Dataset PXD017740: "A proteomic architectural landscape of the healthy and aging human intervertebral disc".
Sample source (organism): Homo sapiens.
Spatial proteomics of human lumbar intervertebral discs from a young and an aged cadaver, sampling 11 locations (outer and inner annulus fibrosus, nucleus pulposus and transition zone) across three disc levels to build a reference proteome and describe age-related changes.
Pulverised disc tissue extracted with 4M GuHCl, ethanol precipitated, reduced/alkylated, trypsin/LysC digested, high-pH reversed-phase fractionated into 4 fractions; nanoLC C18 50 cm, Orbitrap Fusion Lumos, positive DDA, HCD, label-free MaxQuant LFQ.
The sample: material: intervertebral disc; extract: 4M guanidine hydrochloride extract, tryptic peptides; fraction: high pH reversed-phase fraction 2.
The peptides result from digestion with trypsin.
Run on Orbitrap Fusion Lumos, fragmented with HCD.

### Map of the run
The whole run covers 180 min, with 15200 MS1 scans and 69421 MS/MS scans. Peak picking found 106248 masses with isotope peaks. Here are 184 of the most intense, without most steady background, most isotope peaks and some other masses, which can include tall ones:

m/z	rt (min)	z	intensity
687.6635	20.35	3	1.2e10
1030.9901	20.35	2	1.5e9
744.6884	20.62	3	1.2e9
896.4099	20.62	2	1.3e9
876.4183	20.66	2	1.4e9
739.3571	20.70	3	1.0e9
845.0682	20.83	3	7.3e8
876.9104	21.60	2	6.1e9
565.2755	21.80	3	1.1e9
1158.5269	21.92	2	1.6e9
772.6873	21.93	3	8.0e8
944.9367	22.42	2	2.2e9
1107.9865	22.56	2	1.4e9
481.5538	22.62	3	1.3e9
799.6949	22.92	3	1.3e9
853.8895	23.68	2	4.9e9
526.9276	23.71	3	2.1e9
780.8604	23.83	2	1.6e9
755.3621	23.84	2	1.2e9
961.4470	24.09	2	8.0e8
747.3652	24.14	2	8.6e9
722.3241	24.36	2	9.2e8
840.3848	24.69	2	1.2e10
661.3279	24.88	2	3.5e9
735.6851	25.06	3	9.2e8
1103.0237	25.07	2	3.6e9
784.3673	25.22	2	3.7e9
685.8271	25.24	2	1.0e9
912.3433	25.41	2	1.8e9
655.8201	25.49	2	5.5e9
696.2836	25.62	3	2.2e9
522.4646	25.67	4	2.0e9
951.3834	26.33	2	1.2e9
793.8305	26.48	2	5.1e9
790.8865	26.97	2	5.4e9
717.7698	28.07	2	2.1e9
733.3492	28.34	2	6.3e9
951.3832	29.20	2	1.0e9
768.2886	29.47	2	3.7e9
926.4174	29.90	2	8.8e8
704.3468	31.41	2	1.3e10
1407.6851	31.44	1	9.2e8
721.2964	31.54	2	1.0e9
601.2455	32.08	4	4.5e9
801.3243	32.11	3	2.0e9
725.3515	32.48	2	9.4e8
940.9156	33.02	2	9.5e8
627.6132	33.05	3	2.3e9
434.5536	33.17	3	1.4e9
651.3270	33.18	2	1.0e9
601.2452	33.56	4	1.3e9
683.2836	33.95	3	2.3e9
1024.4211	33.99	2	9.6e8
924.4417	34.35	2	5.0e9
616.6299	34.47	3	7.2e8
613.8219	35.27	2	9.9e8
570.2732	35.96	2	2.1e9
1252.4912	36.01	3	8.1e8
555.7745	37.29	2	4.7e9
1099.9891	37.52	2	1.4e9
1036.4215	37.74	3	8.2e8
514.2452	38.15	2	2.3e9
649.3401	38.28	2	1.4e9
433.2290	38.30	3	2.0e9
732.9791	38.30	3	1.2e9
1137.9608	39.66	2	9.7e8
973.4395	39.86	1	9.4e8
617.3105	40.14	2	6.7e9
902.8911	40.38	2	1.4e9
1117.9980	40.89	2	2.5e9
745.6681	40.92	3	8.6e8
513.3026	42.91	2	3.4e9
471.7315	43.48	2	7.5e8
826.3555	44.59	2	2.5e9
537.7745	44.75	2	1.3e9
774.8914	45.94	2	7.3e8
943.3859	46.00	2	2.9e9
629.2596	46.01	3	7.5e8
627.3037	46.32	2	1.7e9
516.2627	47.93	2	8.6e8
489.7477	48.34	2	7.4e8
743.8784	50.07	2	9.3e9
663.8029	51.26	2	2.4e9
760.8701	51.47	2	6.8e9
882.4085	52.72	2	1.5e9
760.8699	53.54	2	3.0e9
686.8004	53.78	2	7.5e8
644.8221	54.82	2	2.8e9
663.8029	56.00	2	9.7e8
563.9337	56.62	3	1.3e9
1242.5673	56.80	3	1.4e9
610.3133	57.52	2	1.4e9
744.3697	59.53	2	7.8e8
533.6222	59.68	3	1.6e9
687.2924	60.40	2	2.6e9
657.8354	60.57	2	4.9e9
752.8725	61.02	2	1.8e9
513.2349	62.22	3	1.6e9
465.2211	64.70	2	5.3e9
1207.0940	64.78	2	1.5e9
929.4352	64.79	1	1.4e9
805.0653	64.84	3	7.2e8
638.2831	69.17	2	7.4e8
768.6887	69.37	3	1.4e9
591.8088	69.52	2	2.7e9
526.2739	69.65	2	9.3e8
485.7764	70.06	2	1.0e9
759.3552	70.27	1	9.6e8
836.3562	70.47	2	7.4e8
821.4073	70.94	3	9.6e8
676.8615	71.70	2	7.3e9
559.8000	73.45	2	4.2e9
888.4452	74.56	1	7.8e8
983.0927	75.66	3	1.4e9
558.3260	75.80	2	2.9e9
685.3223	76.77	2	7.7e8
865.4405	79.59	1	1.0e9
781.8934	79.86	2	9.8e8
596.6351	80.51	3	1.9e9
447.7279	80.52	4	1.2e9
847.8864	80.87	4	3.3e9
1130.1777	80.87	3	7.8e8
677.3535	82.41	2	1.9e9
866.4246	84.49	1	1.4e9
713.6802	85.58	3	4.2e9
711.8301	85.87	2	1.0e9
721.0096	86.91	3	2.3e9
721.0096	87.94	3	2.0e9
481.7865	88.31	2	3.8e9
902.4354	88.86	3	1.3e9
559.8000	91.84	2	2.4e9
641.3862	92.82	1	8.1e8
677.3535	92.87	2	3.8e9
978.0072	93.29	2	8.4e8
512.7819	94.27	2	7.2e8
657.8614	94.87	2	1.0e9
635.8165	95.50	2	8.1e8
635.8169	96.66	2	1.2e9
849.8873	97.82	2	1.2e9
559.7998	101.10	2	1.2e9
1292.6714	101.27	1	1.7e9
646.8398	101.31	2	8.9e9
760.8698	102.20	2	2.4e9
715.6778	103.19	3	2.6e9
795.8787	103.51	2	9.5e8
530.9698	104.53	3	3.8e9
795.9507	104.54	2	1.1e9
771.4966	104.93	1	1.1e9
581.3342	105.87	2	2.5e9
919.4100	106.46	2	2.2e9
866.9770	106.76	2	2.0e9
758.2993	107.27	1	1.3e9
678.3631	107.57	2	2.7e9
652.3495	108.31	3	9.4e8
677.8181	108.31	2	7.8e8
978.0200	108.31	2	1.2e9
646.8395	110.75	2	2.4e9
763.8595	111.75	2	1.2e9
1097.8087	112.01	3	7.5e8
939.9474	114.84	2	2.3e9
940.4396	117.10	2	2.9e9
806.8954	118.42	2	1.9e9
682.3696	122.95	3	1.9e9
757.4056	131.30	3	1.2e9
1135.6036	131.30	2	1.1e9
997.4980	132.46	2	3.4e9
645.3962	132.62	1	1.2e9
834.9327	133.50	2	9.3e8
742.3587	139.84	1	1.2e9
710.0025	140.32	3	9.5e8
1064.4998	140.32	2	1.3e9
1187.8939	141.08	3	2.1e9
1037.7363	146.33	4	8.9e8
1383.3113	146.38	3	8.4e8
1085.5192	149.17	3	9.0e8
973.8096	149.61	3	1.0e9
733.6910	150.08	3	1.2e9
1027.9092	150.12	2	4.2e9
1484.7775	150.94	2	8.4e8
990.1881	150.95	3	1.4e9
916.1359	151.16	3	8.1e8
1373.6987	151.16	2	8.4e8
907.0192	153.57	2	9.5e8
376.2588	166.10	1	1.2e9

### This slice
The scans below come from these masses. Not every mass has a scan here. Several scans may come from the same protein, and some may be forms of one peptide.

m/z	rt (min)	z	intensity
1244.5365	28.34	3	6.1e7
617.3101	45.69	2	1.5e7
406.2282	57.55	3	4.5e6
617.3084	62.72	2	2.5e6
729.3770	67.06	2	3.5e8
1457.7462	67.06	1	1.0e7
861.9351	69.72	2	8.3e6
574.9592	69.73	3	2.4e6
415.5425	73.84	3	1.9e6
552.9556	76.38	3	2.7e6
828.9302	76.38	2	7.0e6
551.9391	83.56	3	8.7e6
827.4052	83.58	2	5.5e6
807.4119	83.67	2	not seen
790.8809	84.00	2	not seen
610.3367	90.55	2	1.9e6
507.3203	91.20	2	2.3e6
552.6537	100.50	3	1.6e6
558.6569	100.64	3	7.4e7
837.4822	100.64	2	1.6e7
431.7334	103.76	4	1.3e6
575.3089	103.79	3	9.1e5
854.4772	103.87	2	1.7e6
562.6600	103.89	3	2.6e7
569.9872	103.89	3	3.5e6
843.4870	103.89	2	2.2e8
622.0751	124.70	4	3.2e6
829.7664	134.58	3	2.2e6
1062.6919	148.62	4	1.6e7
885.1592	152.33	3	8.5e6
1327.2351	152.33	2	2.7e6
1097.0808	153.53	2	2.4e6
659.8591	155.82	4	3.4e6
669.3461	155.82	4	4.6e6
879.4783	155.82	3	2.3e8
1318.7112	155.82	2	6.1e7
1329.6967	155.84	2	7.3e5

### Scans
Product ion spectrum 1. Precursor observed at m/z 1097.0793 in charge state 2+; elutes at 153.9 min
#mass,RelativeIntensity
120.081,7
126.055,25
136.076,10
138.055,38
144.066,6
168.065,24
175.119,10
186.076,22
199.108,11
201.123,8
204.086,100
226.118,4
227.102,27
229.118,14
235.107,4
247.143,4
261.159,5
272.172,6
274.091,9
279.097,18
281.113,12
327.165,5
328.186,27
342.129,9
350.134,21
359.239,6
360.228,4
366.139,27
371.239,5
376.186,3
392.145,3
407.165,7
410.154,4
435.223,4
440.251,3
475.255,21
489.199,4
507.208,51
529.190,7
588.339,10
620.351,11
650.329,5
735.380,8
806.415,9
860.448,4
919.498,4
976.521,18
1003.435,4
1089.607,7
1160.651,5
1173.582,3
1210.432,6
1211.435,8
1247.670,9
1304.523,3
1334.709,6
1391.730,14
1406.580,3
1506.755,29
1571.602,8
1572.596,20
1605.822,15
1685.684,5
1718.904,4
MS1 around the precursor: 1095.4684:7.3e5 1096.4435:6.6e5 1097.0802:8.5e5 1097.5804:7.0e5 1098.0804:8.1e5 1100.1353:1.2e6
Rank 1: DIVFLVDGSSALGLAN[Deamidated]FNAIR
Reliability: high
Source protein: Collagen alpha-3(VI) chain (COL6A3, P12111)
Fragment annotation: [(120.08, "immonium F"), (175.12, "y(1)"), (201.12, "a(2)"), (229.12, "b(2)"), (328.19, "b(3)"), (359.24, "y(3)"), (360.23, "internal-IVF"), (475.26, "b(4)"), (588.34, "b(5)"), (620.35, "y(5)"), (735.38, "y(6)"), (806.42, "y(7)"), (919.50, "y(8)"), (976.52, "y(9)"), (1089.61, "y(10)"), (1160.65, "y(11)"), (1247.67, "y(12)"), (1334.71, "y(13)"), (1391.73, "y(14)"), (1506.76, "y(15)"), (1605.82, "y(16)"), (1718.90, "y(17)")]

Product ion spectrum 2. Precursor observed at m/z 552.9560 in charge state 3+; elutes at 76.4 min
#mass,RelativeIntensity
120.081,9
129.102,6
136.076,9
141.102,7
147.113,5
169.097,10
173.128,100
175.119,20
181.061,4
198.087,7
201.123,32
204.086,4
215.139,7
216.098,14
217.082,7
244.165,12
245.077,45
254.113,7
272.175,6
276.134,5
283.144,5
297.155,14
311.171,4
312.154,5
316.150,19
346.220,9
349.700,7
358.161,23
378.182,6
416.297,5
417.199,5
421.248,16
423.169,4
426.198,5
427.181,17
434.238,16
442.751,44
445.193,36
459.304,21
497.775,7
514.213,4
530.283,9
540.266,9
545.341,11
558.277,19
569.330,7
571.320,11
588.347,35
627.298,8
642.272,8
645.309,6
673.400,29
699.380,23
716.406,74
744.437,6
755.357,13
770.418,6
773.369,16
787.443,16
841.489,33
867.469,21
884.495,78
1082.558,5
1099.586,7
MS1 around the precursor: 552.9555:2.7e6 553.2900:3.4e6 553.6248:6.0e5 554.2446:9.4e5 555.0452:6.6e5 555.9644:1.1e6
Rank 1: SLDEISQPAQELK[Carbamyl]R
Reliability: high
Source protein: Collagen alpha-3(VI) chain (COL6A3, P12111)
Fragment annotation: [(141.10, "internal-PA-CO"), (169.10, "internal-PA"), (173.13, "a(2)"), (175.12, "y(1)"), (198.09, "internal-SQ-H2O"), (201.12, "b(2)"), (216.10, "internal-SQ"), (217.08, "internal-DE-CO"), (245.08, "internal-DE"), (297.16, "internal-QPA"), (316.15, "b(3)"), (346.22, "y(2)"), (349.70, "y(5)-H2O(2+)"), (358.16, "internal-LDE"), (417.20, "a(4)"), (426.20, "internal-PAQE"), (427.18, "b(4)-H2O"), (434.24, "y(7)-NH3(2+)"), (442.75, "y(7)(2+)"), (445.19, "b(4)"), (459.30, "y(3)"), (497.78, "y(8)-H2O(2+)"), (530.28, "a(5)"), (540.27, "b(5)-H2O"), (558.28, "b(5)"), (571.32, "y(4)-NH3"), (588.35, "y(4)"), (627.30, "b(6)-H2O"), (645.31, "b(6)"), (699.38, "y(5)-NH3"), (716.41, "y(5)"), (755.36, "b(7)-H2O"), (770.42, "y(6)-NH3"), (773.37, "b(7)"), (787.44, "y(6)"), (867.47, "y(7)-NH3"), (884.50, "y(7)"), (1082.56, "y(9)-NH3"), (1099.59, "y(9)")]

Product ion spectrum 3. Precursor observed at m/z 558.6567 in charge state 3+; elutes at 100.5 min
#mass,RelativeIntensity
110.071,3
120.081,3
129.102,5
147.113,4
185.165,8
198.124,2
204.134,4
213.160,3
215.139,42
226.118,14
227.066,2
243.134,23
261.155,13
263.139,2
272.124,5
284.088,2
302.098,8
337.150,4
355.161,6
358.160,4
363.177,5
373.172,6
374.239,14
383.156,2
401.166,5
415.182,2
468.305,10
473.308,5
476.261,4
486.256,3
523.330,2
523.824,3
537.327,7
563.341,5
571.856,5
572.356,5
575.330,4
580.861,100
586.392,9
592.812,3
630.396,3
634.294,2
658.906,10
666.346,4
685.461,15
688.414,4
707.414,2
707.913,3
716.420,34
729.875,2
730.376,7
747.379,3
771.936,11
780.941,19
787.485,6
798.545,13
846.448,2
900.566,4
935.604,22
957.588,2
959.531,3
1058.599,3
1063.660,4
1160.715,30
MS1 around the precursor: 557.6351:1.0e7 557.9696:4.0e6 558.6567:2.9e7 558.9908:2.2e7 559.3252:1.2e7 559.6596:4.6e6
Rank 1: IEDGVPQHLVLVLGGK
Reliability: very high
Source protein: Collagen alpha-3(VI) chain (COL6A3, P12111)
Fragment annotation: [(110.07, "immonium H"), (129.10, "y(1)-H2O"), (147.11, "y(1)"), (185.17, "internal-LV-CO"), (198.12, "internal-PQ-CO"), (204.13, "y(2)"), (213.16, "internal-LV"), (215.14, "a(2)"), (226.12, "internal-PQ"), (243.13, "b(2)"), (261.16, "y(3)"), (272.12, "internal-DGV"), (284.09, "internal-EDG-H2O"), (302.10, "internal-EDG"), (358.16, "b(3)"), (363.18, "internal-PQH"), (374.24, "y(4)"), (401.17, "internal-EDGV"), (415.18, "b(4)"), (468.31, "y(9)(2+)"), (473.31, "y(5)"), (476.26, "internal-PQHL"), (486.26, "b(9)-H2O(2+)"), (523.82, "y(10)-NH3(2+)"), (575.33, "internal-PQHLV"), (580.86, "y(11)(2+)"), (586.39, "y(6)"), (630.40, "y(12)(2+)"), (658.91, "y(13)(2+)"), (685.46, "y(7)"), (688.41, "internal-PQHLVL"), (707.41, "b(13)(2+)"), (707.91, "y(14)-NH3(2+)"), (716.42, "y(14)(2+)"), (771.94, "y(15)-H2O(2+)"), (780.94, "y(15)(2+)"), (798.55, "y(8)"), (935.60, "y(9)"), (1063.66, "y(10)"), (1160.72, "y(11)")]

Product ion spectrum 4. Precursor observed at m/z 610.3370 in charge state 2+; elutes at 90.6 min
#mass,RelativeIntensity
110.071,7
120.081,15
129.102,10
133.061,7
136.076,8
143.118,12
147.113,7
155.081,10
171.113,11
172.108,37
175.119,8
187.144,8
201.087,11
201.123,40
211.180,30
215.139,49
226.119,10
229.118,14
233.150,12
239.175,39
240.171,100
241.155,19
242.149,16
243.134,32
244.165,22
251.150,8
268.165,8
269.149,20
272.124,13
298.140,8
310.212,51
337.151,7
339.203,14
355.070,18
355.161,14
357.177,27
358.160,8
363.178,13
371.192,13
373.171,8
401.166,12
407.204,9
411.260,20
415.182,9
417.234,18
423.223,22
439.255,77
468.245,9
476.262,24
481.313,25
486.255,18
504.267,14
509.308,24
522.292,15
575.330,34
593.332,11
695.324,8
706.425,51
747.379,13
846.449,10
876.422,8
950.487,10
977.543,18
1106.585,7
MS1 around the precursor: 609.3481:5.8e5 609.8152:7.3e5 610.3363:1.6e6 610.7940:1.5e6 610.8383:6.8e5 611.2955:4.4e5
Relative to scan 3, the neutral mass is about 454.29 Da lighter. Recurring here: scan 3's b(2), b(3) and b(4). Moved by the same mass: that scan's y(9) to 481.31 (y(4) here), y(11) to 706.43 (y(6) here).
Rank 1: IEDGVPQHLVL
Reliability: very high
Source protein: Collagen alpha-3(VI) chain (COL6A3, P12111)
Fragment annotation: [(110.07, "immonium H"), (215.14, "a(2)"), (243.13, "b(2)"), (358.16, "b(3)"), (415.18, "b(4)"), (481.31, "y(4)"), (486.26, "b(9)-H2O(2+)"), (706.43, "y(6)"), (876.42, "b(8)"), (977.54, "y(9)"), (1106.59, "y(10)")]

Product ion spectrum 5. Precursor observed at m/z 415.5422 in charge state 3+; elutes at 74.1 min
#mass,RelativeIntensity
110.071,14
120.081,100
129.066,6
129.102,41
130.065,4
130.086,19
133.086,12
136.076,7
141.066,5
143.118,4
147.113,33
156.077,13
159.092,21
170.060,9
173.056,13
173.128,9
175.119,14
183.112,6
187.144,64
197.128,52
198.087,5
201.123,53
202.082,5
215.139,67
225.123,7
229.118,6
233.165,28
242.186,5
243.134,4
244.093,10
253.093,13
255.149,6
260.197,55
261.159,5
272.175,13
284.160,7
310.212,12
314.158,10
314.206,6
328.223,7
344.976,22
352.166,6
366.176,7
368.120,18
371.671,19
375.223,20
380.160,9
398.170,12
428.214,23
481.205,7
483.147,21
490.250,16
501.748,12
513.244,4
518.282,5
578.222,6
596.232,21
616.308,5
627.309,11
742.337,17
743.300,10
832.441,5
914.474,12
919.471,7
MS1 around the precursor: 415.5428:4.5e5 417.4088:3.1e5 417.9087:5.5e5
Rank 1: ELFLDHN[Deamidated]DLK
Reliability: very high
Source protein: Extracellular matrix protein 2 (ECM2, O94769)
Fragment annotation: [(110.07, "immonium H"), (120.08, "immonium F"), (129.10, "y(1)-H2O"), (130.09, "y(1)-NH3"), (147.11, "y(1)"), (215.14, "a(2)"), (225.12, "b(2)-H2O"), (242.19, "y(2)-H2O"), (243.13, "b(2)"), (260.20, "y(2)"), (314.16, "y(5)(2+)"), (366.18, "internal-LDH"), (368.12, "internal-DHN[Deamidated]"), (371.67, "y(6)(2+)"), (375.22, "y(3)"), (428.21, "y(7)(2+)"), (481.21, "internal-LDHN[Deamidated]"), (483.15, "internal-DHN[Deamidated]D"), (490.25, "y(4)"), (501.75, "y(8)(2+)"), (513.24, "internal-FLDH"), (627.31, "y(5)"), (742.34, "y(6)")]

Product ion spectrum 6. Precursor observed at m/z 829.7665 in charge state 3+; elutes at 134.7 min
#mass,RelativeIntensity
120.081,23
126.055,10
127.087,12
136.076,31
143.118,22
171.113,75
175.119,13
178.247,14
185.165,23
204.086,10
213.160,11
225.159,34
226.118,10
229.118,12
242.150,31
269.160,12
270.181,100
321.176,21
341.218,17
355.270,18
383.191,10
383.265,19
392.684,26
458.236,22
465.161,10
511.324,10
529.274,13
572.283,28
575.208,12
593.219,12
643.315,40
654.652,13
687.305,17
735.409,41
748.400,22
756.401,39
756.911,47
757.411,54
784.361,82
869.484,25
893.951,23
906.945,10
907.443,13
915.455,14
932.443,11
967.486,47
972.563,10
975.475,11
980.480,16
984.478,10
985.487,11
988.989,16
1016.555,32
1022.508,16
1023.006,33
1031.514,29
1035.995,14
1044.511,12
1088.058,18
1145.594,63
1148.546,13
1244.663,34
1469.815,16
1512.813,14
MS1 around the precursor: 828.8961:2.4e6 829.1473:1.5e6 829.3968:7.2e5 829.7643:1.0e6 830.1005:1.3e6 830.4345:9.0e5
Rank 1: VAVIQFSDDPK[Carbamyl]VEFLLNAHSSK
Reliability: high
Source protein: Collagen alpha-3(VI) chain (COL6A3, P12111)
Fragment annotation: [(120.08, "immonium F"), (143.12, "a(2)"), (171.11, "b(2)"), (185.17, "internal-VI-CO"), (213.16, "internal-VI"), (229.12, "internal-VE"), (242.15, "internal-IQ"), (269.16, "internal-PK[Carbamyl]"), (270.18, "b(3)"), (321.18, "y(3)"), (341.22, "internal-VIQ"), (355.27, "a(4)"), (383.27, "b(4)"), (458.24, "y(4)"), (465.16, "internal-FSDD"), (511.32, "b(5)"), (529.27, "y(5)"), (643.32, "y(6)"), (748.40, "y(13)-NH3(2+)"), (756.40, "y(7)"), (756.91, "y(13)(2+)"), (757.41, "y(13)(2+)+i"), (869.48, "y(8)"), (906.95, "y(16)-NH3(2+)"), (907.44, "y(16)-NH3(2+)+i"), (915.46, "y(16)(2+)"), (975.48, "b(9)"), (980.48, "y(17)-NH3(2+)"), (988.99, "y(17)(2+)"), (1016.56, "y(9)"), (1044.51, "y(18)-NH3(2+)"), (1145.59, "y(10)"), (1244.66, "y(11)"), (1512.81, "y(13)")]

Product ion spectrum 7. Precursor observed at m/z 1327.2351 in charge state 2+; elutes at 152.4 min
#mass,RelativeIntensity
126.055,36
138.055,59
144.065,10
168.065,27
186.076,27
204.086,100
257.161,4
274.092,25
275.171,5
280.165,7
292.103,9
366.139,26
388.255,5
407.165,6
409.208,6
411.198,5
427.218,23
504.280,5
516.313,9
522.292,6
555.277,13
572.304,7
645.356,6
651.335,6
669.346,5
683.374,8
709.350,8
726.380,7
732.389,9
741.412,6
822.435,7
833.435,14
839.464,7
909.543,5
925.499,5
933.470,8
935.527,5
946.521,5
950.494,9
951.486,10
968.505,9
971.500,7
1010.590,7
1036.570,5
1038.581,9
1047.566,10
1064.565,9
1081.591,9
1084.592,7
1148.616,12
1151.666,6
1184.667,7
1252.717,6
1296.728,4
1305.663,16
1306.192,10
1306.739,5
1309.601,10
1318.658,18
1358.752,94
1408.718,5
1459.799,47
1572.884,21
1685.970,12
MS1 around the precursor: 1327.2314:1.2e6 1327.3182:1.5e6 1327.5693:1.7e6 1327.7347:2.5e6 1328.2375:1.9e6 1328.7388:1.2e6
Rank 1: ELPSLEQK[Carbamyl]LLTPITTLTSEQIQK
Reliability: high
Source protein: Collagen alpha-3(VI) chain (COL6A3, P12111)
Fragment annotation: [(257.16, "y(2)-H2O"), (275.17, "y(2)"), (388.26, "y(3)"), (409.21, "b(4)-H2O"), (427.22, "b(4)"), (516.31, "y(4)"), (522.29, "b(5)-H2O"), (555.28, "internal-PSLEQ"), (645.36, "y(5)"), (651.34, "b(6)-H2O"), (669.35, "b(6)"), (726.38, "internal-PSLEQK[Carbamyl]"), (732.39, "y(6)"), (833.44, "y(7)"), (946.52, "y(8)"), (950.49, "b(8)-H2O"), (951.49, "b(8)-NH3"), (968.51, "b(8)"), (1047.57, "y(9)"), (1064.57, "b(9)-NH3"), (1081.59, "b(9)"), (1148.62, "y(10)"), (1358.75, "y(12)"), (1459.80, "y(13)"), (1572.88, "y(14)"), (1685.97, "y(15)")]

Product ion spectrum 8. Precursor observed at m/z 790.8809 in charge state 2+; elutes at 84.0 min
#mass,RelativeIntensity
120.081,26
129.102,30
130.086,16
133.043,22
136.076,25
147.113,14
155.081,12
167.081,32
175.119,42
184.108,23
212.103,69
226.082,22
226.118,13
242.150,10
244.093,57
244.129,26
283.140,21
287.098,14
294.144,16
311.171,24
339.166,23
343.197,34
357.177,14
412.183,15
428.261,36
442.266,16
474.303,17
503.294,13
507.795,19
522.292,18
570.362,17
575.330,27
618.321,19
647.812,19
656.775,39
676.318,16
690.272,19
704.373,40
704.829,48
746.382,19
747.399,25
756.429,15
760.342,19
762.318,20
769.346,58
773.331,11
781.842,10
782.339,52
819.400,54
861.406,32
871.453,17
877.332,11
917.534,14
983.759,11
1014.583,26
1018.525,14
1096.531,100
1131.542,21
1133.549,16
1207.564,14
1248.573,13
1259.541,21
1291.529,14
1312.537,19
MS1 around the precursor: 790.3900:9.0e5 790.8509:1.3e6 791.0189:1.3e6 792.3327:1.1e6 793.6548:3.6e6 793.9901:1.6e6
Rank 1: ENIQPGQEYN[Deamidated]FLK
Reliability: moderate
Source protein: Bone morphogenetic protein 1 (BMP1, P13497) (or a close relative), if the peptide is right
Fragment annotation: [(120.08, "immonium F"), (129.10, "y(1)-H2O"), (130.09, "y(1)-NH3"), (136.08, "immonium Y"), (147.11, "y(1)"), (226.08, "b(2)-H2O"), (244.09, "b(2)"), (283.14, "internal-QPG"), (339.17, "b(3)-H2O"), (357.18, "b(3)"), (412.18, "internal-PGQE"), (522.29, "y(4)"), (690.27, "internal-PGQEYN[Deamidated]"), (1096.53, "y(9)"), (1207.56, "y(10)-NH3")]

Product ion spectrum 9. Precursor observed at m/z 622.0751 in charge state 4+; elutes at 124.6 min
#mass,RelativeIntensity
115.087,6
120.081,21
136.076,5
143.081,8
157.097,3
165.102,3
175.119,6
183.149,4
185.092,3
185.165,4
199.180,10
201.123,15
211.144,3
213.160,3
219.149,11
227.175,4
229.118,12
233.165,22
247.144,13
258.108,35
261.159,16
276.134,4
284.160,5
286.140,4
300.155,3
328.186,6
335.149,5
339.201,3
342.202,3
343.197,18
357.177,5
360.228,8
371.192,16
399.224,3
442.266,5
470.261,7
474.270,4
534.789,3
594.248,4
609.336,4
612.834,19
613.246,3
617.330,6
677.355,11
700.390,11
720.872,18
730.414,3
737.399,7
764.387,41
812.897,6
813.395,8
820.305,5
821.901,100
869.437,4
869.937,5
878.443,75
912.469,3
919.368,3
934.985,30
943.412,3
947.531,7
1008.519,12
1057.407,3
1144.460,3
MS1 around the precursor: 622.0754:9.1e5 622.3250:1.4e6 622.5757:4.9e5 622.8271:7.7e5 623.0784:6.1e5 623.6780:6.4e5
Rank 1: AADIVFLIDSSEGVRPDGFAHIR
Reliability: very high
Source protein: Collagen alpha-3(VI) chain (COL6A3, P12111)
Fragment annotation: [(115.09, "a(2)"), (120.08, "immonium F"), (143.08, "b(2)"), (157.10, "internal-GV"), (175.12, "y(1)"), (185.17, "internal-IV-CO"), (199.18, "internal-LI-CO"), (201.12, "internal-DI-CO"), (213.16, "internal-IV"), (219.15, "internal-VF-CO"), (227.18, "internal-LI"), (229.12, "internal-DI"), (233.17, "internal-FL-CO"), (247.14, "internal-VF"), (258.11, "b(3)"), (261.16, "internal-FL"), (276.13, "internal-GFA"), (286.14, "internal-EGV"), (300.16, "internal-ADI"), (328.19, "internal-DIV"), (342.20, "internal-LID"), (343.20, "a(4)"), (360.23, "internal-IVF"), (371.19, "b(4)"), (399.22, "internal-ADIV"), (442.27, "a(5)"), (470.26, "b(5)"), (534.79, "y(9)(2+)"), (612.83, "y(11)(2+)"), (617.33, "b(6)"), (677.36, "y(12)(2+)"), (700.39, "y(6)"), (720.87, "y(13)(2+)"), (730.41, "b(7)"), (764.39, "y(14)(2+)"), (812.90, "y(15)-H2O(2+)"), (813.40, "y(15)-NH3(2+)"), (821.90, "y(15)(2+)"), (869.44, "y(16)-H2O(2+)"), (869.94, "y(16)-NH3(2+)"), (878.44, "y(16)(2+)"), (912.47, "y(8)"), (934.99, "y(17)(2+)"), (1008.52, "y(18)(2+)")]

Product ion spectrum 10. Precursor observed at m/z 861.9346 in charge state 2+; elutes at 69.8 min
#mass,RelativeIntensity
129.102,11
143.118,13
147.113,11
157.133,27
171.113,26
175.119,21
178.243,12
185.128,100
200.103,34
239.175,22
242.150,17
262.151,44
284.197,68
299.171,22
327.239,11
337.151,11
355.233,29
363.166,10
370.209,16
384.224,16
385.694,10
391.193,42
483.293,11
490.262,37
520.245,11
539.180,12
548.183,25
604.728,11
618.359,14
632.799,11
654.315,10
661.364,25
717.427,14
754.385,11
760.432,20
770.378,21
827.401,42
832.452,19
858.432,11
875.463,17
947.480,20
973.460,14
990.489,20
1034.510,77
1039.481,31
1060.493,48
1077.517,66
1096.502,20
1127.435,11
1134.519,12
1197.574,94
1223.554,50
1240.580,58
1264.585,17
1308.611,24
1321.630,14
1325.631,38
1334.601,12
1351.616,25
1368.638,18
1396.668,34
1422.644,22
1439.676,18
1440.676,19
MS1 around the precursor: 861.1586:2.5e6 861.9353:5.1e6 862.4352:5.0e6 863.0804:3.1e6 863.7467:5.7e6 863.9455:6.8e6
Rank 1: IAVAQYSDDVK[Carbamyl]VESR
Reliability: high
Source protein: Collagen alpha-3(VI) chain (COL6A3, P12111)
Fragment annotation: [(143.12, "internal-AV-CO"), (157.13, "a(2)"), (171.11, "internal-AV"), (175.12, "y(1)"), (185.13, "b(2)"), (200.10, "internal-AQ"), (242.15, "internal-AVA"), (262.15, "y(2)"), (284.20, "b(3)"), (299.17, "internal-VAQ"), (327.24, "a(4)"), (355.23, "b(4)"), (363.17, "internal-AQY"), (370.21, "internal-AVAQ"), (391.19, "y(3)"), (483.29, "b(5)"), (490.26, "y(4)"), (661.36, "y(5)"), (760.43, "y(6)"), (858.43, "y(7)-NH3"), (875.46, "y(7)"), (973.46, "y(8)-NH3"), (990.49, "y(8)"), (1060.49, "y(9)-NH3"), (1077.52, "y(9)"), (1223.55, "y(10)-NH3"), (1240.58, "y(10)"), (1351.62, "y(11)-NH3"), (1368.64, "y(11)"), (1422.64, "y(12)-NH3"), (1439.68, "y(12)"), (1440.68, "y(12)+i")]

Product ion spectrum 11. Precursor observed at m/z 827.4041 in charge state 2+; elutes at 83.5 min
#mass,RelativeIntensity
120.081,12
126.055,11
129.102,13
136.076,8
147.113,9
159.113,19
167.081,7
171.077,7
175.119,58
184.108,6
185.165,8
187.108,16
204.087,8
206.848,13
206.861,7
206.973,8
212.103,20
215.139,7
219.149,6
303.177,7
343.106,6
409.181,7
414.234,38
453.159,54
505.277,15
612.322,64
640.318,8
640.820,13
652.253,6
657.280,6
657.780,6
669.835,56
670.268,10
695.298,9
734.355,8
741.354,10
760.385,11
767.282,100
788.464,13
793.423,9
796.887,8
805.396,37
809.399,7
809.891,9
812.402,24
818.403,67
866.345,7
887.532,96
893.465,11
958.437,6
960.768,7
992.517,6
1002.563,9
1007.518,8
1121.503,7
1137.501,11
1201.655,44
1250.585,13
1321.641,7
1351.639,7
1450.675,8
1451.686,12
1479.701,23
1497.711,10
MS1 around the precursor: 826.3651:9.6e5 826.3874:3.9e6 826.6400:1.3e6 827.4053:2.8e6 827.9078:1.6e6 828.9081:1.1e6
Rank 1: SVEDAQDVSLALTQR with a sodium ion in place of a proton (+21.982 Da) (unlocalised)
Reliability: high
Source protein: Collagen alpha-3(VI) chain (COL6A3, P12111)
Fragment annotation: [(159.11, "a(2)"), (175.12, "y(1)"), (187.11, "b(2)"), (215.14, "internal-LT"), (303.18, "y(2)"), (414.23, "internal-ALTQ"), (453.16, "b(4)"), (652.25, "b(6)"), (669.84, "y(12)(2+)"), (734.36, "y(13)(2+)"), (767.28, "b(7)"), (788.46, "y(7)"), (818.40, "p-H2O(2+)"), (866.35, "b(8)"), (887.53, "y(8)"), (1002.56, "y(9)"), (1137.50, "b(11)"), (1201.66, "y(11)"), (1250.59, "b(12)"), (1321.64, "y(12)-NH3"), (1351.64, "b(13)"), (1450.68, "y(13)-NH3"), (1451.69, "y(13)-NH3+i"), (1479.70, "b(14)")]

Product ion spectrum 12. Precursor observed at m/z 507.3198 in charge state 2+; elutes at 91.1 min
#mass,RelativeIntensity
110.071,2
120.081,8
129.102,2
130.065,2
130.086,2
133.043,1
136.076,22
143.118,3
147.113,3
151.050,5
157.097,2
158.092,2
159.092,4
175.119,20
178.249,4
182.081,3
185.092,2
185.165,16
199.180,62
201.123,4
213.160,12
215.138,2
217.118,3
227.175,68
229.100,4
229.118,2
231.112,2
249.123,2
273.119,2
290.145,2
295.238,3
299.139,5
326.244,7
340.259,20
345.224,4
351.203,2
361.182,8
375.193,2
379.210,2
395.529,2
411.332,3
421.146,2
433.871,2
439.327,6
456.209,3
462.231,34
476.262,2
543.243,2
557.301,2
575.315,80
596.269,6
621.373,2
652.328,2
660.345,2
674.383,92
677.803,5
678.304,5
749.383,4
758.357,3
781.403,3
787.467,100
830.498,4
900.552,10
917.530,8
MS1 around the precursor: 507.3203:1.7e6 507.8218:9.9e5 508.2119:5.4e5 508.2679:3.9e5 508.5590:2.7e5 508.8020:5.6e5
Rank 1: LLIVLTADR
Reliability: very high
Source protein: Collagen alpha-3(VI) chain (COL6A3, P12111)
Fragment annotation: [(158.09, "y(1)-NH3"), (175.12, "y(1)"), (185.17, "internal-IV-CO"), (199.18, "a(2)"), (213.16, "internal-IV"), (215.14, "internal-LT"), (227.18, "b(2)"), (273.12, "y(2)-NH3"), (290.15, "y(2)"), (326.24, "internal-LIV"), (340.26, "b(3)"), (361.18, "y(3)"), (411.33, "a(4)"), (439.33, "b(4)"), (462.23, "y(4)"), (557.30, "y(5)-H2O"), (575.32, "y(5)"), (674.38, "y(6)"), (787.47, "y(7)"), (900.55, "y(8)")]

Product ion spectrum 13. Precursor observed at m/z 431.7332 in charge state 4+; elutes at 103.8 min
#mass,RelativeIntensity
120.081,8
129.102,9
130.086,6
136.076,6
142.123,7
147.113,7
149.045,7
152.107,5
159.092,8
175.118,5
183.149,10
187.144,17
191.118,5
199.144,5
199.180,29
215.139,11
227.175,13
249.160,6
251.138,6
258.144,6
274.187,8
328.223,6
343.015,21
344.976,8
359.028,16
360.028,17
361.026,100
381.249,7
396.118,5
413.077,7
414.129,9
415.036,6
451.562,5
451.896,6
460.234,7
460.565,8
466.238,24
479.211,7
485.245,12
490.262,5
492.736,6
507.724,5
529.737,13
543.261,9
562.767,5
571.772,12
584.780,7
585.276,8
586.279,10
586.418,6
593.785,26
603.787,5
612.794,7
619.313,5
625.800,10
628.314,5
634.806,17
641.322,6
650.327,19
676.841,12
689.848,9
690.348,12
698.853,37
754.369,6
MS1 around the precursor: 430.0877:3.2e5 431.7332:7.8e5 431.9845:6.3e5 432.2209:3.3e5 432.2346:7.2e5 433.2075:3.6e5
Rank 1: LLTPITTLTSEQIQK with a calcium ion in place of two protons (+37.947 Da) (unlocalised)
Reliability: high
Source protein: Collagen alpha-3(VI) chain (COL6A3, P12111)
Fragment annotation: [(129.10, "y(1)-H2O"), (130.09, "y(1)-NH3"), (147.11, "y(1)"), (199.18, "a(2)"), (227.18, "b(2)"), (258.14, "y(2)-NH3"), (328.22, "b(3)"), (492.74, "y(8)(2+)"), (543.26, "y(9)(2+)"), (584.78, "y(10)-H2O(2+)"), (585.28, "y(10)-NH3(2+)"), (593.79, "y(10)(2+)"), (641.32, "y(11)-H2O(2+)"), (650.33, "y(11)(2+)"), (689.85, "y(12)-H2O(2+)"), (690.35, "y(12)-H2O(2+)+i"), (698.85, "y(12)(2+)")]

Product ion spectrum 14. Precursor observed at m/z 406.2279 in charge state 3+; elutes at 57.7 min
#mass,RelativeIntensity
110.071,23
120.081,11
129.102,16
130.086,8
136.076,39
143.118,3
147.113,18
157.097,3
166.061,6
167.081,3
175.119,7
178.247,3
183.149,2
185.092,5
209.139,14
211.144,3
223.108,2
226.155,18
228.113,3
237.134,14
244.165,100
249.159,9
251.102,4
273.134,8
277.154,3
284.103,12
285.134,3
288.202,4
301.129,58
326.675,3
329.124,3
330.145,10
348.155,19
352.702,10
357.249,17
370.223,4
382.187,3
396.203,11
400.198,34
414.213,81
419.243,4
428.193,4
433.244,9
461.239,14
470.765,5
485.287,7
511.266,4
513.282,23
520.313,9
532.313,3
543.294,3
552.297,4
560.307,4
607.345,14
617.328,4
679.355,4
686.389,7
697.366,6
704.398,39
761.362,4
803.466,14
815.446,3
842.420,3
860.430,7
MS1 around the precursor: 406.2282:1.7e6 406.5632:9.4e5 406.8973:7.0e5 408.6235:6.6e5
Rank 1: LYHVPSYLPK
Reliability: very high
Source protein: Extracellular matrix protein 2 (ECM2, O94769)
Fragment annotation: [(110.07, "immonium H"), (129.10, "y(1)-H2O"), (130.09, "y(1)-NH3"), (136.08, "immonium Y"), (147.11, "y(1)"), (157.10, "internal-PS-CO"), (167.08, "internal-PS-H2O"), (183.15, "internal-LP-CO"), (185.09, "internal-PS"), (209.14, "internal-HV-CO"), (211.14, "internal-LP"), (223.11, "internal-SY-CO"), (226.16, "y(2)-H2O"), (237.13, "internal-HV"), (244.17, "y(2)"), (249.16, "a(2)"), (251.10, "internal-SY"), (273.13, "internal-YH-CO"), (277.15, "b(2)"), (301.13, "internal-YH"), (330.15, "internal-PSY-H2O"), (348.16, "internal-PSY"), (352.70, "y(6)(2+)"), (357.25, "y(3)"), (396.20, "b(3)-H2O"), (400.20, "internal-YHV"), (414.21, "b(3)"), (461.24, "internal-PSYL"), (470.77, "y(8)(2+)"), (485.29, "a(4)"), (513.28, "b(4)"), (520.31, "y(4)"), (543.29, "y(9)-H2O(2+)"), (552.30, "y(9)(2+)"), (607.35, "y(5)"), (679.36, "b(6)-H2O"), (686.39, "y(6)-H2O"), (697.37, "b(6)"), (704.40, "y(6)"), (803.47, "y(7)"), (842.42, "b(7)-H2O"), (860.43, "b(7)")]

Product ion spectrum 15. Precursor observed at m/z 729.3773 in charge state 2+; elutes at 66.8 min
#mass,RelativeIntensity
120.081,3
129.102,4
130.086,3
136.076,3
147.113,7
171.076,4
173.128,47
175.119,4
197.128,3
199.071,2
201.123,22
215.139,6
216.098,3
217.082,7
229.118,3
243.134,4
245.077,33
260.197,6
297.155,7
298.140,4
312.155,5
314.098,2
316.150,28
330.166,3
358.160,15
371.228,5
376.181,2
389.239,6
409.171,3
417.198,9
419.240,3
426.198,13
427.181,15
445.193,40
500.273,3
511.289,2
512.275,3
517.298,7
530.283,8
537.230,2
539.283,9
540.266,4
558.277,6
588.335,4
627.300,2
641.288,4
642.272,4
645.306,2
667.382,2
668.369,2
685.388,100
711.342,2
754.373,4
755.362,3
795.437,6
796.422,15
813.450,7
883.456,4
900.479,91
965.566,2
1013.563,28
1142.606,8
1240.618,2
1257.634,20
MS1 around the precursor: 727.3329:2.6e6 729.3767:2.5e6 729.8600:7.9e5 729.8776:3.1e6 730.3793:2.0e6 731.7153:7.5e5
Compared with scan 2, this peptide measures about 199.11 Da lighter. The peaks in common include that scan's b(2), b(3), b(4), b(5) and b(6). Moved by the same mass: that scan's y(2) to 147.11 (y(1) here), y(3) to 260.20 (y(2) here), y(4) to 389.24 (y(3) here), y(5) to 517.30 (y(4) here), y(6) to 588.34 (y(5) here).
Rank 1: SLDEISQPAQELK
Reliability: very high
Source protein: Collagen alpha-3(VI) chain (COL6A3, P12111)
Fragment annotation: [(129.10, "y(1)-H2O"), (130.09, "y(1)-NH3"), (147.11, "y(1)"), (173.13, "a(2)"), (201.12, "b(2)"), (215.14, "internal-EI-CO"), (216.10, "internal-SQ"), (217.08, "internal-DE-CO"), (229.12, "internal-LD"), (243.13, "internal-EI"), (245.08, "internal-DE"), (260.20, "y(2)"), (297.16, "internal-QPA"), (298.14, "b(3)-H2O"), (312.16, "internal-EIS-H2O"), (316.15, "b(3)"), (330.17, "internal-EIS"), (358.16, "internal-LDE"), (371.23, "y(3)-H2O"), (389.24, "y(3)"), (417.20, "a(4)"), (426.20, "internal-PAQE"), (427.18, "b(4)-H2O"), (445.19, "b(4)"), (500.27, "y(4)-NH3"), (517.30, "y(4)"), (530.28, "a(5)"), (539.28, "internal-PAQEL"), (540.27, "b(5)-H2O"), (558.28, "b(5)"), (588.34, "y(5)"), (627.30, "b(6)-H2O"), (645.31, "b(6)"), (667.38, "y(6)-H2O"), (685.39, "y(6)"), (755.36, "b(7)-H2O"), (795.44, "y(7)-H2O"), (796.42, "y(7)-NH3"), (813.45, "y(7)"), (883.46, "y(8)-NH3"), (900.48, "y(8)"), (1013.56, "y(9)"), (1142.61, "y(10)"), (1257.63, "y(11)")]

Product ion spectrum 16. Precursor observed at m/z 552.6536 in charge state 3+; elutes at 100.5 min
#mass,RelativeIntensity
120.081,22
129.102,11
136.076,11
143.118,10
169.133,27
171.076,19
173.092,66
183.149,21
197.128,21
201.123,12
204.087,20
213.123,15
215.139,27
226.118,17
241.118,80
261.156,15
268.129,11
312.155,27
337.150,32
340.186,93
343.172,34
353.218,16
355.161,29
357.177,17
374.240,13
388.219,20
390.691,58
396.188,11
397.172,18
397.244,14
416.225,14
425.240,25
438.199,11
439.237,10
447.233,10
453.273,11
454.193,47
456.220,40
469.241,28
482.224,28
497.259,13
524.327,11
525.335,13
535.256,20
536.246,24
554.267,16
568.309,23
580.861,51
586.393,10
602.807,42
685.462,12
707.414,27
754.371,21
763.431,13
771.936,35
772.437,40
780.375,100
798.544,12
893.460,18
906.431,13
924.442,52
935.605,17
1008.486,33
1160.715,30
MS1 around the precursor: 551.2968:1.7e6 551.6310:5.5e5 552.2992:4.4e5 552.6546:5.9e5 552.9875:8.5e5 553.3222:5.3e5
Compared with scan 3, this peptide measures about 18.01 Da lighter. The peaks in common include that scan's y(3), y(4), y(6), y(7), y(8), y(9), y(11) and y(11)(2+). Shifted by that mass, divided by the ion's charge: that scan's b(4) to 397.17, y(14)(2+) to 707.41, y(15)(2+) to 771.94.
Rank 1: IED[Dehydrated]GVPQHLVLVLGGK
Reliability: high
Source protein: Collagen alpha-3(VI) chain (COL6A3, P12111)
Fragment annotation: [(129.10, "y(1)-H2O"), (215.14, "a(2)"), (261.16, "y(3)"), (312.16, "a(3)"), (374.24, "y(4)"), (397.17, "b(4)"), (580.86, "y(11)(2+)"), (586.39, "y(6)"), (685.46, "y(7)"), (707.41, "y(14)(2+)"), (771.94, "y(15)(2+)"), (772.44, "y(15)(2+)+i"), (798.54, "y(8)"), (935.61, "y(9)"), (1160.72, "y(11)")]

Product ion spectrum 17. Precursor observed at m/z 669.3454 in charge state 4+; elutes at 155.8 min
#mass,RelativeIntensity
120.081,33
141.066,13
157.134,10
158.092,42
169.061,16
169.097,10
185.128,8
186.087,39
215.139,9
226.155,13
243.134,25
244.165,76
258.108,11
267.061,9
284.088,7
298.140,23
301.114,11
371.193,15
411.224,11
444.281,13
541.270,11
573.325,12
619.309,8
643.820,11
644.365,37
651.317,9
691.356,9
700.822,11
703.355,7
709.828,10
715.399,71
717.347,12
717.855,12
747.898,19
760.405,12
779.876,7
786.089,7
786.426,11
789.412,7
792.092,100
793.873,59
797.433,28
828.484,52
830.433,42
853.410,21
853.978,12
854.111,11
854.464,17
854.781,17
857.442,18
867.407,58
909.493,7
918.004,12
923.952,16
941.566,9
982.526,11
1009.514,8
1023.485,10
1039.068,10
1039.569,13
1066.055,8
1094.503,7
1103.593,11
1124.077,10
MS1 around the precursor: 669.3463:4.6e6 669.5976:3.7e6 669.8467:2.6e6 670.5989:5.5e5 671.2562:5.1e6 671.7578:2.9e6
Rank 1: none found

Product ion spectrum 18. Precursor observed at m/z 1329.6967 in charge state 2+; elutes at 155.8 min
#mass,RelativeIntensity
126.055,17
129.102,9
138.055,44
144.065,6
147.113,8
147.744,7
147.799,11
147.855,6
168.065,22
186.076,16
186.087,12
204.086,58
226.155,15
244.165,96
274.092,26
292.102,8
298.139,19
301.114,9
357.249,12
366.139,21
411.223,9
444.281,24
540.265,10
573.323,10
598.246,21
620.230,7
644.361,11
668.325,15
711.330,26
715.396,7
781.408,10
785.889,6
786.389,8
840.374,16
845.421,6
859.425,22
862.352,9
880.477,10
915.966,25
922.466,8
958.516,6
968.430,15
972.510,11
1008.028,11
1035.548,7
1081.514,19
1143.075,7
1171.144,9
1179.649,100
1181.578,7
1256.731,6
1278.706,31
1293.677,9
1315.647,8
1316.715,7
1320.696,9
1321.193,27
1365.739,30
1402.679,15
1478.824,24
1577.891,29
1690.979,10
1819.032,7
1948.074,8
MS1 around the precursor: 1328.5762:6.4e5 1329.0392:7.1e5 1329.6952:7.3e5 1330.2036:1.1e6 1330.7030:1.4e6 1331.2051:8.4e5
Rank 1: no reliable match

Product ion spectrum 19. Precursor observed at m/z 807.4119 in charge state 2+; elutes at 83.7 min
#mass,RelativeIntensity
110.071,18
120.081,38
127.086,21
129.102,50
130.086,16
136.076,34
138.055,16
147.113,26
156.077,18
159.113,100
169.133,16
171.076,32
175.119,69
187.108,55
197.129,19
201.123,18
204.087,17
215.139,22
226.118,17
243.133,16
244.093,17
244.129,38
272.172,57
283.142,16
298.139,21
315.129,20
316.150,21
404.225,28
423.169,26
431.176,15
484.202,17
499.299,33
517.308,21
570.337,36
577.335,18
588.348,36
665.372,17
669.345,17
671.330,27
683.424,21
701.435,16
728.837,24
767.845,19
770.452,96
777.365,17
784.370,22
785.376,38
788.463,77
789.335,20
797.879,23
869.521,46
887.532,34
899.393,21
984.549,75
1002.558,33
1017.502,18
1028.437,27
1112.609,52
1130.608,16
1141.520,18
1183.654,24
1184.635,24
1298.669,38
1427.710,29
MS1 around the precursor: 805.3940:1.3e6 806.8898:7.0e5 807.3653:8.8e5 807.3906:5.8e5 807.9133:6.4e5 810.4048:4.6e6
Rank 1: unassigned

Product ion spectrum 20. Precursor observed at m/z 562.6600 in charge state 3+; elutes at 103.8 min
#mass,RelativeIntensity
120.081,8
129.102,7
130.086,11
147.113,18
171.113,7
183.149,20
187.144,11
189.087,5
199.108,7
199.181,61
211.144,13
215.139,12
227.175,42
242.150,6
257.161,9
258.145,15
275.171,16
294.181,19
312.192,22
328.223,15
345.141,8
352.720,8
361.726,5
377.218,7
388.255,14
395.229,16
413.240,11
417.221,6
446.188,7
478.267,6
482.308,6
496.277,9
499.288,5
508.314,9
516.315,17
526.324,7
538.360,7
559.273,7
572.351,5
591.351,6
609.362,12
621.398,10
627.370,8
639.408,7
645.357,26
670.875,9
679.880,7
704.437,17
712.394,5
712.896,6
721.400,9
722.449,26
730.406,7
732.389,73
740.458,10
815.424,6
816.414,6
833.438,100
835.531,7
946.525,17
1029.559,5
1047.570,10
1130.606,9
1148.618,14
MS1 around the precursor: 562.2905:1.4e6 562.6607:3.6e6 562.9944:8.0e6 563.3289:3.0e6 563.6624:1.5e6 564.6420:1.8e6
Against scan 13, this peptide measures about 37.95 Da lighter. The peaks in common include scan 13's b(2), b(3) and y(1). Moved by the same mass, divided by the ion's charge: scan 13's y(12)(2+) to 679.88.
Rank 1: LLTPITTLTSEQIQK
Reliability: very high
Source protein: Collagen alpha-3(VI) chain (COL6A3, P12111)
Fragment annotation: [(129.10, "y(1)-H2O"), (130.09, "y(1)-NH3"), (147.11, "y(1)"), (171.11, "internal-TP-CO"), (183.15, "internal-PI-CO"), (187.14, "internal-LT-CO"), (189.09, "internal-TS"), (199.11, "internal-TP"), (199.18, "a(2)"), (211.14, "internal-PI"), (215.14, "internal-LT"), (227.18, "b(2)"), (242.15, "internal-QI"), (257.16, "y(2)-H2O"), (258.15, "y(2)-NH3"), (275.17, "y(2)"), (294.18, "internal-LTP-H2O"), (312.19, "internal-LTP"), (328.22, "b(3)"), (345.14, "internal-SEQ"), (388.26, "y(3)"), (413.24, "internal-TPIT"), (417.22, "y(7)(2+)"), (446.19, "internal-TSEQ"), (499.29, "y(4)-NH3"), (516.32, "y(4)"), (526.32, "internal-PITTL"), (538.36, "b(5)"), (621.40, "b(6)-H2O"), (627.37, "internal-PITTLT"), (639.41, "b(6)"), (645.36, "y(5)"), (670.88, "y(12)-H2O(2+)"), (679.88, "y(12)(2+)"), (721.40, "y(13)-H2O(2+)"), (722.45, "b(7)-H2O"), (730.41, "y(13)(2+)"), (732.39, "y(6)"), (740.46, "b(7)"), (815.42, "y(7)-H2O"), (816.41, "y(7)-NH3"), (833.44, "y(7)"), (835.53, "b(8)-H2O"), (946.53, "y(8)"), (1029.56, "y(9)-H2O"), (1047.57, "y(9)"), (1130.61, "y(10)-H2O"), (1148.62, "y(10)")]

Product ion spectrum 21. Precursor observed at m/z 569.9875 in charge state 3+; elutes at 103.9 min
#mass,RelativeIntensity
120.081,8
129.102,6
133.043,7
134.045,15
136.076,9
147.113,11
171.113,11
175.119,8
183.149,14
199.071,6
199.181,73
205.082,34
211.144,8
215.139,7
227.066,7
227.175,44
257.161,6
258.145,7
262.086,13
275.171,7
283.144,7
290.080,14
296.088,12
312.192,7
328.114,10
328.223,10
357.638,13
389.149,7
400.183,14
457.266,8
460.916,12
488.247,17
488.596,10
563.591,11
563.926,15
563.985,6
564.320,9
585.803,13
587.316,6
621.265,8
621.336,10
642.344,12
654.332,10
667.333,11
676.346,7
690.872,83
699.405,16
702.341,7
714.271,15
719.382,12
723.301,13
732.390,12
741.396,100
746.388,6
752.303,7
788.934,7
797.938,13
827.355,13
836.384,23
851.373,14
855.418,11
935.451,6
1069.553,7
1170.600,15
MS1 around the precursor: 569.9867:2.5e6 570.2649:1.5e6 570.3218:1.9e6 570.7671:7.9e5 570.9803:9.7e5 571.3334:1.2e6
Compared with scan 20, the neutral mass is about 21.98 Da heavier. The peaks in common include that scan's b(2), b(3), y(1) and y(2). Moved by the same mass, divided by the ion's charge: scan 20's y(5) to 667.33, y(7) to 855.42, y(9) to 1069.55, y(10) to 1170.60, y(12)(2+) to 690.87.
Rank 1: LLTPITTLTSEQIQK with a sodium ion in place of a proton (+21.982 Da) (unlocalised)
Reliability: high
Source protein: Collagen alpha-3(VI) chain (COL6A3, P12111)
Fragment annotation: [(129.10, "y(1)-H2O"), (147.11, "y(1)"), (183.15, "internal-PI-CO"), (199.18, "a(2)"), (211.14, "internal-PI"), (215.14, "internal-LT"), (227.18, "b(2)"), (257.16, "y(2)-H2O"), (258.15, "y(2)-NH3"), (275.17, "y(2)"), (312.19, "internal-LTP"), (328.22, "b(3)"), (460.92, "y(12)(3+)"), (563.99, "p-H2O(3+)"), (564.32, "p-H2O(3+)+i"), (585.80, "y(10)(2+)"), (642.34, "y(11)(2+)"), (667.33, "y(5)"), (690.87, "y(12)(2+)"), (732.39, "y(13)-H2O(2+)"), (741.40, "y(13)(2+)"), (788.93, "y(14)-H2O(2+)"), (797.94, "y(14)(2+)"), (855.42, "y(7)"), (1069.55, "y(9)"), (1170.60, "y(10)")]

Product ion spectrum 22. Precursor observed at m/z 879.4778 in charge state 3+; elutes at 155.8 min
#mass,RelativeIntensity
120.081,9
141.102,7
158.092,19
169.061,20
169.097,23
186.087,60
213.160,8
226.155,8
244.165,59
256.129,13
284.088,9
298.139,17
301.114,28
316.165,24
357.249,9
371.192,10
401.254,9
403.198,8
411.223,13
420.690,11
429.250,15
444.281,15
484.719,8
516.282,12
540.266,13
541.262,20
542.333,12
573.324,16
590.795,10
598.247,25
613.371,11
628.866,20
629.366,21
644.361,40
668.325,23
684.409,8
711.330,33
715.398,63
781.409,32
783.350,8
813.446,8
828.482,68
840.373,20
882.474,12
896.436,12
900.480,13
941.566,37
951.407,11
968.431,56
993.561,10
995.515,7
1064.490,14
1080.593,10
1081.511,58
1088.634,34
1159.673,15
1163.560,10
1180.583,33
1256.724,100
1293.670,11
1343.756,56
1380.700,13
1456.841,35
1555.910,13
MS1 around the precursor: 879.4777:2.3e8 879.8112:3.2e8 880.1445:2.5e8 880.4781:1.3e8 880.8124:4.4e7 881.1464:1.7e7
Rank 1: NADPAELEQIVLSPAFILAAESLPK
Reliability: very high
Source protein: Collagen alpha-3(VI) chain (COL6A3, P12111)
Fragment annotation: [(120.08, "immonium F"), (141.10, "internal-PA-CO"), (158.09, "a(2)"), (169.06, "b(2)-NH3"), (169.10, "internal-PA"), (186.09, "b(2)"), (213.16, "internal-IV"), (226.16, "y(2)-H2O"), (244.17, "y(2)"), (256.13, "internal-SPA"), (284.09, "b(3)-NH3"), (298.14, "internal-PAE"), (301.11, "b(3)"), (316.17, "internal-PAF"), (357.25, "y(3)"), (371.19, "internal-LEQ"), (403.20, "internal-SPAF"), (411.22, "internal-PAEL"), (429.25, "internal-PAFI"), (444.28, "y(4)"), (540.27, "internal-PAELE"), (542.33, "internal-PAFIL"), (573.32, "y(5)"), (598.25, "b(6)"), (613.37, "internal-PAFILA"), (628.87, "y(12)(2+)"), (629.37, "y(12)(2+)+i"), (644.36, "y(6)"), (668.33, "internal-PAELEQ"), (711.33, "b(7)"), (715.40, "y(7)"), (828.48, "y(8)"), (840.37, "b(8)"), (941.57, "y(9)"), (951.41, "b(9)-NH3"), (968.43, "b(9)"), (1064.49, "b(10)-NH3"), (1081.51, "b(10)"), (1088.63, "y(10)"), (1159.67, "y(11)"), (1163.56, "b(11)-NH3"), (1180.58, "b(11)"), (1256.72, "y(12)"), (1293.67, "b(12)"), (1343.76, "y(13)"), (1380.70, "b(13)"), (1456.84, "y(14)"), (1555.91, "y(15)")]

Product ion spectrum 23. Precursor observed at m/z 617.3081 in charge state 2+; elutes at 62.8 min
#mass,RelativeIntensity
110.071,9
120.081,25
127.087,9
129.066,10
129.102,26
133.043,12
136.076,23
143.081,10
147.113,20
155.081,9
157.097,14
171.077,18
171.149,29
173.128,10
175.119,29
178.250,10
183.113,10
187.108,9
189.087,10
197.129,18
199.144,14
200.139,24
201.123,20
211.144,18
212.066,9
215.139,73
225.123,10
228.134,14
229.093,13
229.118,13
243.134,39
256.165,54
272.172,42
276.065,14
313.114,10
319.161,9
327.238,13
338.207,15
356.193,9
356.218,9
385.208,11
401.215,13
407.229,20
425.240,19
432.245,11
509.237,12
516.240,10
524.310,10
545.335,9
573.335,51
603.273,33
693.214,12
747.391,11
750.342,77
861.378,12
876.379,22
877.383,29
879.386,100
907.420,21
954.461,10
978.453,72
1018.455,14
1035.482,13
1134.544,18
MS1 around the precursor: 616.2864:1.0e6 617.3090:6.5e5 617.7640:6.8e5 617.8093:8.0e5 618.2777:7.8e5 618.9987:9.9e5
Rank 1: VGVVQ[Deamidated]FSDEPR
Reliability: very high
Source protein: Collagen alpha-3(VI) chain (COL6A3, P12111)
Fragment annotation: [(120.08, "immonium F"), (129.10, "a(2)"), (157.10, "b(2)"), (175.12, "y(1)"), (256.17, "b(3)"), (272.17, "y(2)"), (385.21, "internal-GVVQ[Deamidated]"), (401.22, "y(3)"), (516.24, "y(4)"), (603.27, "y(5)"), (750.34, "y(6)"), (861.38, "y(7)-H2O"), (879.39, "y(7)"), (978.45, "y(8)"), (1134.54, "y(10)")]

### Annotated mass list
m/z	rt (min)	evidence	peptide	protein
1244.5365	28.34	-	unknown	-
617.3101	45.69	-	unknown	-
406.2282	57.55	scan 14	LYHVPSYLPK	ECM2
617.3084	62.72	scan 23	VGVVQ[Deamidated]FSDEPR	COL6A3
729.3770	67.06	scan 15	SLDEISQPAQELK	COL6A3
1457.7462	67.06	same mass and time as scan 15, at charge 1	SLDEISQPAQELK	COL6A3
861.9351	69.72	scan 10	IAVAQYSDDVK[Carbamyl]VESR	COL6A3
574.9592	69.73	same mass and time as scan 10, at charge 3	IAVAQYSDDVK[Carbamyl]VESR	COL6A3
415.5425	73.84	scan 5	ELFLDHN[Deamidated]DLK	ECM2
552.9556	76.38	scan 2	SLDEISQPAQELK[Carbamyl]R	COL6A3
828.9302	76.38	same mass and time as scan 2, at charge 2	SLDEISQPAQELK[Carbamyl]R	COL6A3
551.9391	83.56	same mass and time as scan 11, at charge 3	SVEDAQDVSLALTQR with a sodium ion in place of a proton (+21.982 Da) (unlocalised)	COL6A3
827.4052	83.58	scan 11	SVEDAQDVSLALTQR + a sodium ion in place of a proton (+21.982 Da) (site open)	COL6A3
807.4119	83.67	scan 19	unknown	-
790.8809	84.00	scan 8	ENIQPGQEYN[Deamidated]FLK (uncertain)	BMP1 (or a close relative), if the peptide is right
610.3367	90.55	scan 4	IEDGVPQHLVL	COL6A3
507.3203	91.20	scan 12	LLIVLTADR	COL6A3
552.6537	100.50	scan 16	IED[Dehydrated]GVPQHLVLVLGGK	COL6A3
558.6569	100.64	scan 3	IEDGVPQHLVLVLGGK	COL6A3
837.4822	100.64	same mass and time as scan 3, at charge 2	IEDGVPQHLVLVLGGK	COL6A3
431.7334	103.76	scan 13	LLTPITTLTSEQIQK and a calcium ion in place of two protons (+37.947 Da), position not fixed by the fragments	COL6A3
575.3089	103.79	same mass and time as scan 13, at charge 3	LLTPITTLTSEQIQK + a calcium ion in place of two protons (+37.947 Da) (site open)	COL6A3
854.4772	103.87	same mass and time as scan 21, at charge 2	LLTPITTLTSEQIQK with a sodium ion in place of a proton (+21.982 Da) (unlocalised)	COL6A3
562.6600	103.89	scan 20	LLTPITTLTSEQIQK	COL6A3
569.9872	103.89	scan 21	LLTPITTLTSEQIQK and a sodium ion in place of a proton (+21.982 Da), position not fixed by the fragments	COL6A3
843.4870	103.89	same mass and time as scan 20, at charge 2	LLTPITTLTSEQIQK	COL6A3
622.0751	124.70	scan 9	AADIVFLIDSSEGVRPDGFAHIR	COL6A3
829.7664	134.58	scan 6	VAVIQFSDDPK[Carbamyl]VEFLLNAHSSK	COL6A3
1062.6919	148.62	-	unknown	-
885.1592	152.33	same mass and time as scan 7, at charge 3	ELPSLEQK[Carbamyl]LLTPITTLTSEQIQK	COL6A3
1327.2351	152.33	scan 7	ELPSLEQK[Carbamyl]LLTPITTLTSEQIQK	COL6A3
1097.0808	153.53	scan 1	DIVFLVDGSSALGLAN[Deamidated]FNAIR	COL6A3
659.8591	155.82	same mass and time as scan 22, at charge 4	NADPAELEQIVLSPAFILAAESLPK	COL6A3
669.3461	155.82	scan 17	unknown	-
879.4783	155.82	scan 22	NADPAELEQIVLSPAFILAAESLPK	COL6A3
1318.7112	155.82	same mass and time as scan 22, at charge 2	NADPAELEQIVLSPAFILAAESLPK	COL6A3
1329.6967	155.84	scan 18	unknown	-

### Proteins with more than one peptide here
- Scans 1, 2, 3, 4, 6, 7, 9, 10, 11, 12, 13, 15, 16, 20, 21, 22 and 23: 14 peptides of Collagen alpha-3(VI) chain (COL6A3, P12111). These scans cover residues 281-291, 445-465, 561-574, 875-889, 977-1001, 1135-1143, 1271-1292, 1396-1418, 1434-1456, 1536-1551 and 1755-1769 of its 3177 residues.
- Scans 5 and 14: 2 peptides of Extracellular matrix protein 2 (ECM2, O94769). These scans cover residues 547-556 and 612-621 of its 699 residues.